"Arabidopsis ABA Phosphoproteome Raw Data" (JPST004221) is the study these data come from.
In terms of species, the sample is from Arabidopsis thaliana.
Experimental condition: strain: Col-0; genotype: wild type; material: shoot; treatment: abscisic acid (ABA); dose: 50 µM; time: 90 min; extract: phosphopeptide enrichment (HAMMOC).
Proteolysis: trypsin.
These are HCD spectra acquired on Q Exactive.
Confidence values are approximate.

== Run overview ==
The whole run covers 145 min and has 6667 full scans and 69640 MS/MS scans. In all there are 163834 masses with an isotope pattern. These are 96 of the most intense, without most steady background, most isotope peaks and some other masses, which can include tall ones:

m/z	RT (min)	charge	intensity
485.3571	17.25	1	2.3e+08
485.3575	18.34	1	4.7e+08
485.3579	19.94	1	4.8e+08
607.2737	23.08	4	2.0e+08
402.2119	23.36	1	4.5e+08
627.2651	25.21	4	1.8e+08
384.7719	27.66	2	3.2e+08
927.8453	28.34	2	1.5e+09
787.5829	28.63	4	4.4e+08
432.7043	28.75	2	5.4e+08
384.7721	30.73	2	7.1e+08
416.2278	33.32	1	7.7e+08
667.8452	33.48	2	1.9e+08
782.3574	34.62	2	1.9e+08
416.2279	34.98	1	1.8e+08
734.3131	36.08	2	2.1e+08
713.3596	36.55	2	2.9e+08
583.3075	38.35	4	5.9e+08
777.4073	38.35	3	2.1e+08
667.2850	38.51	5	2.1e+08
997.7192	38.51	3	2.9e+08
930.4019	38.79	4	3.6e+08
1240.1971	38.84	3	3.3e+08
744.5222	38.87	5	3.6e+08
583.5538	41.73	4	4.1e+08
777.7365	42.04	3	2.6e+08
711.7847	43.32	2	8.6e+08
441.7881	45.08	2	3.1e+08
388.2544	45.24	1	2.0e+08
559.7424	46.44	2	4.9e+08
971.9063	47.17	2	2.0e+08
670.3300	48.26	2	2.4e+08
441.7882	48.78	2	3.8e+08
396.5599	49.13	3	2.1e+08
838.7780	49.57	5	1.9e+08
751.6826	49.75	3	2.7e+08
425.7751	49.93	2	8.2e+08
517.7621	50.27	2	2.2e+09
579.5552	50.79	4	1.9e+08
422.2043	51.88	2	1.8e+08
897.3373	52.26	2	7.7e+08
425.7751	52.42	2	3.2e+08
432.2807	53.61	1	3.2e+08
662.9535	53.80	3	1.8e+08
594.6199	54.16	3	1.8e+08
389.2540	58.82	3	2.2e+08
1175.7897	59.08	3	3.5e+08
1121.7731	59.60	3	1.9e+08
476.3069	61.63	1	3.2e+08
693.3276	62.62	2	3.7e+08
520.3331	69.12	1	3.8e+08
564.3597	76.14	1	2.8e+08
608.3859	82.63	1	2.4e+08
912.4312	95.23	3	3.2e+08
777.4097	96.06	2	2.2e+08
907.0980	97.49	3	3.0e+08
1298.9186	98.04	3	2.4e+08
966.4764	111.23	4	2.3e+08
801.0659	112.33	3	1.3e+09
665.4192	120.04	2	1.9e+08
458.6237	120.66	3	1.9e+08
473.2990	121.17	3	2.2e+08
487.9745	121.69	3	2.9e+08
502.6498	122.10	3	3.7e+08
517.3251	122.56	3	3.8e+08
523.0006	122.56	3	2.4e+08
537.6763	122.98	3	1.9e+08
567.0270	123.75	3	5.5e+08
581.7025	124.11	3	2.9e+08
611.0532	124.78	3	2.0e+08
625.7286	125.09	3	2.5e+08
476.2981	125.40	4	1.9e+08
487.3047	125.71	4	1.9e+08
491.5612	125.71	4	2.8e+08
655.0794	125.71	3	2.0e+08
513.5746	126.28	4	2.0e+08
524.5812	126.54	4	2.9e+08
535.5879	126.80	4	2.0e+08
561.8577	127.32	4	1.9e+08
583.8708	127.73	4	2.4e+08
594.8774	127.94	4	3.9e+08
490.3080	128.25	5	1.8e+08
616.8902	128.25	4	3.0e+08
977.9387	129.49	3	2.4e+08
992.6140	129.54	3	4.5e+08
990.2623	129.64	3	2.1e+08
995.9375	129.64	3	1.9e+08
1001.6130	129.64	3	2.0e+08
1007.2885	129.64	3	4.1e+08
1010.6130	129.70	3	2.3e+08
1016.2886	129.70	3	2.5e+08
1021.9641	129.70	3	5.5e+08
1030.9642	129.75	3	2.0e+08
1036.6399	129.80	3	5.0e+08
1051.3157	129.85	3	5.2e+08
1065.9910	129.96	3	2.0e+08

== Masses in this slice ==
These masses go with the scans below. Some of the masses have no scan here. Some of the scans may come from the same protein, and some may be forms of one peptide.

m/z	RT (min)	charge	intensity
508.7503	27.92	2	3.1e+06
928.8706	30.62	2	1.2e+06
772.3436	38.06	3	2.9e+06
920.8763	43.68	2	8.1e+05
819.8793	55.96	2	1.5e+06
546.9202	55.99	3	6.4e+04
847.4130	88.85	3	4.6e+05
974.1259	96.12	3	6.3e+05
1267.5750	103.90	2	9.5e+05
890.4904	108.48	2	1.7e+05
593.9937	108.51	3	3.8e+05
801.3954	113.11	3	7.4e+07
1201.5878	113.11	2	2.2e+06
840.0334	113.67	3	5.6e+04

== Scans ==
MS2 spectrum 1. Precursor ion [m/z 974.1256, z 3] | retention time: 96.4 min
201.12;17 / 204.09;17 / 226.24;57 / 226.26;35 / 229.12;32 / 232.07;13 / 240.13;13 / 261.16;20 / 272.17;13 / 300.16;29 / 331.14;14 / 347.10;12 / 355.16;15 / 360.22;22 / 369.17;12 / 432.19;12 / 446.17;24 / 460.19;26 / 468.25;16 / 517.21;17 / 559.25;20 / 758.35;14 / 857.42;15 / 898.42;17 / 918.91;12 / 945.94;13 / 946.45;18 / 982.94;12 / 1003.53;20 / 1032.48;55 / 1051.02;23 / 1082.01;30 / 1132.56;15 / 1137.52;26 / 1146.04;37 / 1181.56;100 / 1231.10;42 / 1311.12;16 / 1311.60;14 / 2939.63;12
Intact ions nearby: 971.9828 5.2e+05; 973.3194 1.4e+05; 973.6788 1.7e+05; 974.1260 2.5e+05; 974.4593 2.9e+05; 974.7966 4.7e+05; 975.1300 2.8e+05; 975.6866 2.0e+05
Peptide call: IDAC[Carbamidomethyl]VAQVVQSEAIEHS[Phospho]PSSC[Carbamidomethyl]LVVNK
Confidence in the match: 0.85
Protein: Protein HUA2-LIKE 2 (HULK2, F4IN78)
Fragment ions: 201.12 [a(2)], 229.12 [b(2)], 232.07 [internal-AC[Carbamidomethyl]], 261.16 [y(2)], 300.16 [b(3)], 331.14 [internal-AC[Carbamidomethyl]V], 347.10 [internal-DAC[Carbamidomethyl]], 360.22 [y(3)], 446.17 [internal-DAC[Carbamidomethyl]V], 460.19 [b(4)], 559.25 [b(5)], 758.35 [b(7)], 857.42 [b(8)], 918.91 [y(16)++], 982.94 [y(17)++], 1003.53 [y(9)], 1032.48 [y(18)++], 1082.01 [y(19)++], 1132.56 [y(21)-H3PO4++], 1137.52 [y(20)-NH3++], 1146.04 [y(20)++], 1181.56 [y(21)++], 1231.10 [y(22)++], 1311.12 [y(23)++]

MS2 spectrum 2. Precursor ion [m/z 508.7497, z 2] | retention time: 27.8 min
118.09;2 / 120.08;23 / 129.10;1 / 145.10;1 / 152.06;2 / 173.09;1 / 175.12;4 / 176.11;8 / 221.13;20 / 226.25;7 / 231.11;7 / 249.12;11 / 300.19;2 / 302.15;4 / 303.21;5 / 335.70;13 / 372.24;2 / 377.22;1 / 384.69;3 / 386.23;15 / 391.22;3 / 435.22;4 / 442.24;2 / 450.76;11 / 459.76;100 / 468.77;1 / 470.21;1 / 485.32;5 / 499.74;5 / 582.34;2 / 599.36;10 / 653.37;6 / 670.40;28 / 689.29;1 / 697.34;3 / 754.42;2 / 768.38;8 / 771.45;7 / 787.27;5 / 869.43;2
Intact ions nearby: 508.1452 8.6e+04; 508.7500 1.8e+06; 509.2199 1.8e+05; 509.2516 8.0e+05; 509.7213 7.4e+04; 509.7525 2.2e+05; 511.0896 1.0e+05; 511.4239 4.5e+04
Peptide call: FTANLS[Phospho]KR
Confidence in the match: 0.99
Protein: Calcium-transporting ATPase 1 (ACA1, Q37145) (or a close relative)
Fragment ions: 120.08 [imm(F)], 145.10 [internal-TA-CO], 173.09 [internal-TA], 175.12 [y(1)], 221.13 [a(2)], 231.11 [b(2)-H2O], 249.12 [b(2)], 300.19 [y(5)-H3PO4++], 302.15 [b(3)-H2O], 303.21 [y(2)], 335.70 [y(6)-H3PO4++], 372.24 [y(3)-H3PO4], 384.69 [y(6)++], 386.23 [y(7)-H3PO4++], 435.22 [y(7)++], 459.76 [p-H3PO4++], 470.21 [y(3)], 485.32 [y(4)-H3PO4], 499.74 [p-H2O++], 599.36 [y(5)-H3PO4], 670.40 [y(6)-H3PO4], 697.34 [y(5)], 768.38 [y(6)], 771.45 [y(7)-H3PO4], 869.43 [y(7)]

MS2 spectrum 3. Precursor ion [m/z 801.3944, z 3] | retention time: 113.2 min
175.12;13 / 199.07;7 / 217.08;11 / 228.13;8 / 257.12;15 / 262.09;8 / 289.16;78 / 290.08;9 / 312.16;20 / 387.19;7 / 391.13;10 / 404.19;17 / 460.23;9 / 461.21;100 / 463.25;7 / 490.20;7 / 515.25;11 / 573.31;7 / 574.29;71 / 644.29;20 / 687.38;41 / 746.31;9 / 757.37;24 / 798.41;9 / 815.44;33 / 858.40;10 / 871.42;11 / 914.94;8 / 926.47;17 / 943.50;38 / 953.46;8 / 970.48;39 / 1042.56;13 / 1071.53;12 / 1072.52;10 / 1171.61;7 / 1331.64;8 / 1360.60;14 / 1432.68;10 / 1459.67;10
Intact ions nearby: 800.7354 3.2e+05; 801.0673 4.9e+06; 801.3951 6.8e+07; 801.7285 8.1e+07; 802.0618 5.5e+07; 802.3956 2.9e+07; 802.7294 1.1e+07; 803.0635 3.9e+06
Peptide call: DTLGQEINVTC[Carbamidomethyl]EVQQLLGNNR via the M+1 peak
Confidence in the match: 0.90
Protein: ATP synthase subunit beta, chloroplastic (atpB, P19366)
Fragment ions: 175.12 [y(1)], 199.07 [b(2)-H2O], 217.08 [b(2)], 228.13 [internal-IN], 257.12 [internal-QQ], 262.09 [internal-TC[Carbamidomethyl]], 289.16 [y(2)], 290.08 [internal-C[Carbamidomethyl]E], 312.16 [b(3)-H2O], 387.19 [b(4)], 391.13 [internal-TC[Carbamidomethyl]E], 460.23 [y(4)], 463.25 [y(8)-NH3++], 490.20 [internal-VTC[Carbamidomethyl]E], 515.25 [b(5)], 573.31 [y(5)], 644.29 [b(6)], 757.37 [b(7)], 871.42 [b(8)], 953.46 [b(9)-NH3], 970.48 [b(9)], 1071.53 [b(10)], 1360.60 [b(12)], 1459.67 [b(13)]

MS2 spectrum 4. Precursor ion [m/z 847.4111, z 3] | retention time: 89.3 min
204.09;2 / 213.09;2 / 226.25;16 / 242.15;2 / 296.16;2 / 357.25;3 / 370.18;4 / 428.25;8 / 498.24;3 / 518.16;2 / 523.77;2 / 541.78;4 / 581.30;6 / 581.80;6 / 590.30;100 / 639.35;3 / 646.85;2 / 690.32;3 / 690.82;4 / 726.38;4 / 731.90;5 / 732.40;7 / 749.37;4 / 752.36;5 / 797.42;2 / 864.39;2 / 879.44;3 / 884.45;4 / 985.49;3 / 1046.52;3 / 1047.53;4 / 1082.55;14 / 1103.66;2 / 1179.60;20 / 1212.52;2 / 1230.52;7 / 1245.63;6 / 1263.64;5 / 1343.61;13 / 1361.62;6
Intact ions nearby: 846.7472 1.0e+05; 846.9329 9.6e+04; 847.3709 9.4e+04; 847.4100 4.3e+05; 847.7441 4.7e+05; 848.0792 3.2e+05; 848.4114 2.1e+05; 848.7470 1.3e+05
Peptide call: unknown

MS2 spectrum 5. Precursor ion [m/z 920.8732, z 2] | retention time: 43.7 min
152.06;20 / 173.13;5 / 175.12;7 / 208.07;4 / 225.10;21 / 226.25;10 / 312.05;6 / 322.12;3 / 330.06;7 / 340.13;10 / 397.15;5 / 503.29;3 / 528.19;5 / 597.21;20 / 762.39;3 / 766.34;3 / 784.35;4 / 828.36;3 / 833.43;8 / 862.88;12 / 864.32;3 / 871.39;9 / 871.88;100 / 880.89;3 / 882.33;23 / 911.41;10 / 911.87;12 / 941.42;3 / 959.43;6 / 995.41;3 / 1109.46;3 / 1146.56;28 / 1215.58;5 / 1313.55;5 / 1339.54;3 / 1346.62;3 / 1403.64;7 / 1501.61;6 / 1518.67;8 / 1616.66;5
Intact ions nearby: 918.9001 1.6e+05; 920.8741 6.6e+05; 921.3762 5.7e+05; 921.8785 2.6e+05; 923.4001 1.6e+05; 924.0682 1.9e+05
Peptide call: SHDGMS[Phospho]PSEAC[Carbamidomethyl]VQTVR
Confidence in the match: 0.99
Protein: Protein HUA2-LIKE 2 (HULK2, F4IN78)
Fragment ions: 175.12 [y(1)], 225.10 [b(2)], 322.12 [b(3)-H2O], 340.13 [b(3)], 397.15 [b(4)], 503.29 [y(4)], 528.19 [b(5)], 597.21 [b(6)-H3PO4], 762.39 [y(6)], 828.36 [y(15)-H3PO4++], 833.43 [y(7)], 871.88 [p-H3PO4++], 911.87 [p-H2O++], 1146.56 [y(10)], 1215.58 [y(11)-H3PO4], 1313.55 [y(11)], 1346.62 [y(12)-H3PO4], 1403.64 [y(13)-H3PO4], 1501.61 [y(13)], 1518.67 [y(14)-H3PO4], 1616.66 [y(14)]

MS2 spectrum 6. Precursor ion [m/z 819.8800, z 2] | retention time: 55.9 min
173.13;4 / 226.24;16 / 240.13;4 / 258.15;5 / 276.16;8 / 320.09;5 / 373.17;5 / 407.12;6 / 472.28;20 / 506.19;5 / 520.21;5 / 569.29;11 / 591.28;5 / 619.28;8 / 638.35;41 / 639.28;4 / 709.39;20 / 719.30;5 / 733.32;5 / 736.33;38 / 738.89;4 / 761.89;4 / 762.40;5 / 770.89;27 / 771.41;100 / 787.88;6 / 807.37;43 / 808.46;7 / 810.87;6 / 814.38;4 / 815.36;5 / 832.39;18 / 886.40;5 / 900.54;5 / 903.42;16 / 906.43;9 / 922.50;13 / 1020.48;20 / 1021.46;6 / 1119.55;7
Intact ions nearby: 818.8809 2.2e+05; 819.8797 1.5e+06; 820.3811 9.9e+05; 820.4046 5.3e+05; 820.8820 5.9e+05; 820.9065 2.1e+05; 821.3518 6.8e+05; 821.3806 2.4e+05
Peptide call: LSGDM[Oxidation]VNVAPS[Phospho]PVEK
Confidence in the match: 0.99
Protein: Protein HUA2-LIKE 2 (HULK2, F4IN78)
Fragment ions: 173.13 [a(2)], 240.13 [b(3)-H2O], 258.15 [b(3)], 276.16 [y(2)], 320.09 [internal-GDM[Oxidation]], 373.17 [b(4)], 407.12 [internal-SGDM[Oxidation]], 472.28 [y(4)], 520.21 [b(5)], 591.28 [a(6)], 619.28 [b(6)], 638.35 [y(6)-H3PO4], 639.28 [y(5)], 709.39 [y(7)-H3PO4], 719.30 [y(6)-NH3], 733.32 [b(7)], 736.33 [y(6)], 770.89 [p-H3PO4++], 787.88 [p-CH4SO++], 807.37 [y(7)], 808.46 [y(8)-H3PO4], 810.87 [p-H2O++], 814.38 [b(8)-H2O], 815.36 [b(8)-NH3], 832.39 [b(8)], 886.40 [b(9)-NH3], 903.42 [b(9)], 906.43 [y(8)], 922.50 [y(9)-H3PO4], 1020.48 [y(9)], 1119.55 [y(10)]

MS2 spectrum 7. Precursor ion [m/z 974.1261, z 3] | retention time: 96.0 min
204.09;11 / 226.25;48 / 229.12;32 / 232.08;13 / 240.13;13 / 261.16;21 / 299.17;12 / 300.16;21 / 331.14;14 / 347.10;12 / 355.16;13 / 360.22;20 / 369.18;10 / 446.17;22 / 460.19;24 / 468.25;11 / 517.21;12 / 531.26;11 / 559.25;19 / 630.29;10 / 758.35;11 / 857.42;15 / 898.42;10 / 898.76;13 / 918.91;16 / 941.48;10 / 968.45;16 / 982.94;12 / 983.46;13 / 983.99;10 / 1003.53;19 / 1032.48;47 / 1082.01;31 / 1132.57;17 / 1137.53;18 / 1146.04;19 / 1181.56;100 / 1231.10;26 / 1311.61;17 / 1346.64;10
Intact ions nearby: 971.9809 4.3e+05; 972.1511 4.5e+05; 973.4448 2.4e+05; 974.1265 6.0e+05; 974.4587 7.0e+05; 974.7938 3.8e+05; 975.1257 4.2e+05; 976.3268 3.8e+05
The same precursor as scan 1 and at about the same time. The peaks in common include scan 1's y(9), y(16)++, y(17)++, y(18)++, y(19)++, y(20)++, y(21)++ and y(22)++.
Peptide call: IDAC[Carbamidomethyl]VAQVVQSEAIEHS[Phospho]PSSC[Carbamidomethyl]LVVNK
Confidence in the match: 0.80
Close rivals: IDAC[Carbamidomethyl]VAQVVQS[Phospho]EAIEHSPSSC[Carbamidomethyl]LVVNK, 0.05
Same sequence; the site is what is uncertain.
Protein: Protein HUA2-LIKE 2 (HULK2, F4IN78)
Fragment ions (best match): 229.12 [b(2)], 232.08 [internal-AC[Carbamidomethyl]], 261.16 [y(2)], 299.17 [internal-VAQ], 300.16 [b(3)], 331.14 [internal-AC[Carbamidomethyl]V], 347.10 [internal-DAC[Carbamidomethyl]], 360.22 [y(3)], 446.17 [internal-DAC[Carbamidomethyl]V], 460.19 [b(4)], 531.26 [a(5)], 559.25 [b(5)], 630.29 [b(6)], 758.35 [b(7)], 857.42 [b(8)], 918.91 [y(16)++], 968.45 [p-NH3+++], 982.94 [y(17)++], 1003.53 [y(9)], 1032.48 [y(18)++], 1082.01 [y(19)++], 1132.57 [y(21)-H3PO4++], 1137.53 [y(20)-NH3++], 1146.04 [y(20)++], 1181.56 [y(21)++], 1231.10 [y(22)++], 1346.64 [y(24)++]

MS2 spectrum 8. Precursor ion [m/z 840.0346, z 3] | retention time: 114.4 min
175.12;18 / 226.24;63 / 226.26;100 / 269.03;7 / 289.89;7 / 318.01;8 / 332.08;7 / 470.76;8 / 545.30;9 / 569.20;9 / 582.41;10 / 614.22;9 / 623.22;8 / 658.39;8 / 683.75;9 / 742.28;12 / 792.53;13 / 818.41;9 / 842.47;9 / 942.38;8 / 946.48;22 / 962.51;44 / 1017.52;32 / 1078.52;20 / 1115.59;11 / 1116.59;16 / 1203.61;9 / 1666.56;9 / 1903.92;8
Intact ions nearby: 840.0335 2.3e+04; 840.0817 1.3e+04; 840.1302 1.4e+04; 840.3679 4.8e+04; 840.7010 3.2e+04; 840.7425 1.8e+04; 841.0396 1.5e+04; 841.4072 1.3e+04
Peptide call: TTS[Phospho]M[Oxidation]EDPDGTLASVAQC[Carbamidomethyl]IEQLR
Confidence in the match: 0.30
Close rivals: TTSM[Oxidation]EDPDGT[Phospho]LASVAQC[Carbamidomethyl]IEQLR, 0.20; T[Phospho]TSM[Oxidation]EDPDGTLASVAQC[Carbamidomethyl]IEQLR, 0.20; TT[Phospho]SM[Oxidation]EDPDGTLASVAQC[Carbamidomethyl]IEQLR, 0.15
Same sequence; the site is what is uncertain.
Protein: Protein CELLULOSE SYNTHASE INTERACTIVE 1 (CSI1, F4IIM1)
Fragment ions (best match): 175.12 [y(1)], 545.30 [y(4)], 658.39 [y(5)], 818.41 [y(6)], 946.48 [y(7)], 1017.52 [y(8)], 1116.59 [y(9)], 1203.61 [y(10)]

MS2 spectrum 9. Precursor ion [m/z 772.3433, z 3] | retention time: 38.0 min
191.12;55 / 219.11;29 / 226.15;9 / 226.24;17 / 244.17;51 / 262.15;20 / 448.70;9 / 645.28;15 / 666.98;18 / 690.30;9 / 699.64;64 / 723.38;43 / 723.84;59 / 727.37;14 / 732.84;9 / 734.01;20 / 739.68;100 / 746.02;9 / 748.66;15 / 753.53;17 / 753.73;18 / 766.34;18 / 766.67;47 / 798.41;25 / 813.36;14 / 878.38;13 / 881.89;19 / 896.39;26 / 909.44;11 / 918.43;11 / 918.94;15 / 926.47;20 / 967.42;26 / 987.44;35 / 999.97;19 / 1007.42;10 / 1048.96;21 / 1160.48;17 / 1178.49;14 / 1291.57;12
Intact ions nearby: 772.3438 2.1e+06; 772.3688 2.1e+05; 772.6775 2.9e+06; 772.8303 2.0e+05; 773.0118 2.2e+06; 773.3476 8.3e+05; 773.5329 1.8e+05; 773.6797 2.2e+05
Peptide call: AFYGNHEANSSLQAEERS[Phospho]PK
Confidence in the match: 0.90
Protein: Protein HUA2-LIKE 2 (HULK2, F4IN78)
Fragment ions: 191.12 [a(2)], 219.11 [b(2)], 226.15 [y(2)-H2O], 244.17 [y(2)], 448.70 [y(7)++], 645.28 [y(17)+++], 690.30 [b(6)], 699.64 [y(18)+++], 727.37 [y(6)-H3PO4], 739.68 [p-H3PO4+++], 748.66 [y(19)+++], 766.34 [p-H2O+++], 766.67 [p-NH3+++], 798.41 [y(7)-H3PO4], 813.36 [y(14)++], 878.38 [y(7)-H2O], 881.89 [y(15)++], 896.39 [y(7)], 918.43 [y(17)-H3PO4++], 918.94 [y(17)-H3PO4++ isotope], 926.47 [y(8)-H3PO4], 967.42 [y(17)++], 987.44 [b(18)-H3PO4++], 999.97 [y(18)-H3PO4++], 1007.42 [y(8)-NH3], 1048.96 [y(18)++], 1160.48 [b(11)-H2O], 1178.49 [b(11)], 1291.57 [b(12)]

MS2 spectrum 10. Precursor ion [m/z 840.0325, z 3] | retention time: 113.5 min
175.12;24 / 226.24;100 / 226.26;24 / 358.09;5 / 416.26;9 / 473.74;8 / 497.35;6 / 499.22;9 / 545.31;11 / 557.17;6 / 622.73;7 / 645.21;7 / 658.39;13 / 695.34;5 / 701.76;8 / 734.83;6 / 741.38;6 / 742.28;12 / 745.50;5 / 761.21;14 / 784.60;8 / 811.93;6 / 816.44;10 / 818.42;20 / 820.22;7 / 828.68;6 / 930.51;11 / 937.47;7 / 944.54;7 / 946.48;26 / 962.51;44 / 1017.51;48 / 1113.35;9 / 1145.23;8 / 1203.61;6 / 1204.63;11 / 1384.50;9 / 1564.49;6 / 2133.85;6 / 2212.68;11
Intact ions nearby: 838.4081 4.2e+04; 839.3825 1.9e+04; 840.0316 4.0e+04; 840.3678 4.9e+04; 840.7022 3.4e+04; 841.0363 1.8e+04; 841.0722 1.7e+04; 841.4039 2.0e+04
Peptide call: TTS[Phospho]M[Oxidation]EDPDGTLASVAQC[Carbamidomethyl]IEQLR
Confidence in the match: 0.35
Close rivals: T[Phospho]TSM[Oxidation]EDPDGTLASVAQC[Carbamidomethyl]IEQLR, 0.35; TT[Phospho]SM[Oxidation]EDPDGTLASVAQC[Carbamidomethyl]IEQLR, 0.20
Same sequence; the site is what is uncertain.
Protein: Protein CELLULOSE SYNTHASE INTERACTIVE 1 (CSI1, F4IIM1)
Fragment ions (best match): 175.12 [y(1)], 416.26 [y(3)], 473.74 [y(7)++], 545.31 [y(4)], 658.39 [y(5)], 761.21 [b(6)], 818.42 [y(6)], 946.48 [y(7)], 1017.51 [y(8)], 1113.35 [b(10)-H2O], 1203.61 [y(10)], 1384.50 [b(13)-H2O]

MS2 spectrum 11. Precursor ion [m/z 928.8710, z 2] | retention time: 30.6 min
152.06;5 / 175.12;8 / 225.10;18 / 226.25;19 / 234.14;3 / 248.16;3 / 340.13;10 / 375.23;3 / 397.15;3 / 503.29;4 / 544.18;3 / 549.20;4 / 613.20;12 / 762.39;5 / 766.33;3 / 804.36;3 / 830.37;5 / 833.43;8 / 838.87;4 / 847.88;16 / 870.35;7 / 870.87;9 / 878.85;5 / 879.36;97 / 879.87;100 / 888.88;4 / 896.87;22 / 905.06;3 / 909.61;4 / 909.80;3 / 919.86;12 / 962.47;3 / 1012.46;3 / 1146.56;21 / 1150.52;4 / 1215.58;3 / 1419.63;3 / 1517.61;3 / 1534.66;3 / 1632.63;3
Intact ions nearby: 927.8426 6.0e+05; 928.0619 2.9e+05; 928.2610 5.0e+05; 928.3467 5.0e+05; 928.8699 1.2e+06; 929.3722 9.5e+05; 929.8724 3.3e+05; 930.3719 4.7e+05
Compared with scan 5, this peptide measures about 16.00 Da heavier. Shared peaks include scan 5's b(2), b(3), b(4), y(1), y(4), y(6), y(7) and y(10). Moved by the same mass: scan 5's b(5) to 544.18, y(13) to 1517.61, y(14) to 1632.63.
Peptide call: SHDGM[Oxidation]S[Phospho]PSEAC[Carbamidomethyl]VQTVR
Confidence in the match: 0.99
Protein: Protein HUA2-LIKE 2 (HULK2, F4IN78)
Fragment ions: 175.12 [y(1)], 225.10 [b(2)], 340.13 [b(3)], 375.23 [y(3)], 397.15 [b(4)], 503.29 [y(4)], 544.18 [b(5)], 613.20 [b(6)-H3PO4], 762.39 [y(6)], 833.43 [y(7)], 896.87 [p-CH4SO++], 919.86 [p-H2O++], 962.47 [y(8)], 1146.56 [y(10)], 1215.58 [y(11)-H3PO4], 1419.63 [y(13)-H3PO4], 1517.61 [y(13)], 1534.66 [y(14)-H3PO4], 1632.63 [y(14)]

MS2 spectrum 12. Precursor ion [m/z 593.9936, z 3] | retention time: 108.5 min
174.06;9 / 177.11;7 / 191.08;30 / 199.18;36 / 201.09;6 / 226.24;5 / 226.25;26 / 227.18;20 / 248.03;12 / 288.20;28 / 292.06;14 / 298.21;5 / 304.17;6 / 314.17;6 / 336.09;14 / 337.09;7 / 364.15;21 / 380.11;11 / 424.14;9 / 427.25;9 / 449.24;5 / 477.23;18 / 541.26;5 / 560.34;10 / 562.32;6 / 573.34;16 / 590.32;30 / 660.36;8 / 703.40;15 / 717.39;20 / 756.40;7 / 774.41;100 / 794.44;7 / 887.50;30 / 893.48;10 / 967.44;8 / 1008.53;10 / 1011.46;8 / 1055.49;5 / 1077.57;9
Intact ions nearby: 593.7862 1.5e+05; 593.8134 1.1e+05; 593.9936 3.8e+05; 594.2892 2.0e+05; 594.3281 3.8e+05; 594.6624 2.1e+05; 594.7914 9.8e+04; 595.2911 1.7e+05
Peptide call: IIAEYIW[Trp->Kynurenin]IGGSGIDLR
Confidence in the match: 0.90
Protein: Glutamine synthetase, chloroplastic/mitochondrial (GLN2, Q43127)
Fragment ions: 199.18 [a(2)], 201.09 [internal-AE], 227.18 [b(2)], 288.20 [y(2)], 298.21 [b(3)], 304.17 [internal-IW[Trp->Kynurenin]], 314.17 [internal-IAE], 364.15 [internal-AEY], 427.25 [b(4)], 477.23 [internal-IAEY], 562.32 [a(5)], 573.34 [y(5)], 590.32 [b(5)], 660.36 [y(6)], 703.40 [b(6)], 717.39 [y(7)], 756.40 [y(8)-H2O], 774.41 [y(8)], 887.50 [y(9)], 893.48 [b(7)], 1077.57 [y(10)]

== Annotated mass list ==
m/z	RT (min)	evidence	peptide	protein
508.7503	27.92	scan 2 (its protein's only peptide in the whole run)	FTANLS[Phospho]KR	ACA1 (or a close relative) (rests on one peptide)
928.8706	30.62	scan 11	SHDGM[Oxidation]S[Phospho]PSEAC[Carbamidomethyl]VQTVR	HULK2
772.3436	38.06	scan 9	AFYGNHEANSSLQAEERS[Phospho]PK	HULK2
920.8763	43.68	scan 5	SHDGMS[Phospho]PSEAC[Carbamidomethyl]VQTVR	HULK2
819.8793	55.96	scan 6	LSGDM[Oxidation]VNVAPS[Phospho]PVEK	HULK2
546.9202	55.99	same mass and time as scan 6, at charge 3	LSGDM[Oxidation]VNVAPS[Phospho]PVEK	HULK2
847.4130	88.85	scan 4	unknown	-
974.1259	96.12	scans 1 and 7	IDAC[Carbamidomethyl]VAQVVQSEAIEHS[Phospho]PSSC[Carbamidomethyl]LVVNK	HULK2
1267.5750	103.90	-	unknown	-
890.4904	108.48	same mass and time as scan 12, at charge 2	IIAEYIW[Trp->Kynurenin]IGGSGIDLR	GLN2
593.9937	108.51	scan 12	IIAEYIW[Trp->Kynurenin]IGGSGIDLR	GLN2
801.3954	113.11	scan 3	DTLGQEINVTC[Carbamidomethyl]EVQQLLGNNR via the M+1 peak	atpB
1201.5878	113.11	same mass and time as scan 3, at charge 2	DTLGQEINVTC[Carbamidomethyl]EVQQLLGNNR via the M+1 peak	atpB
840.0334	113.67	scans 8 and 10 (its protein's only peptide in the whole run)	TTS[Phospho]M[Oxidation]EDPDGTLASVAQC[Carbamidomethyl]IEQLR (site uncertain)	CSI1 (rests on one peptide)

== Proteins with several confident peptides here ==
- Scans 1, 5, 6, 7, 9 and 11: 4 peptides of Protein HUA2-LIKE 2 (HULK2, F4IN78). These scans cover residues 421-440, 476-506 and 632-657 of its 1366 residues.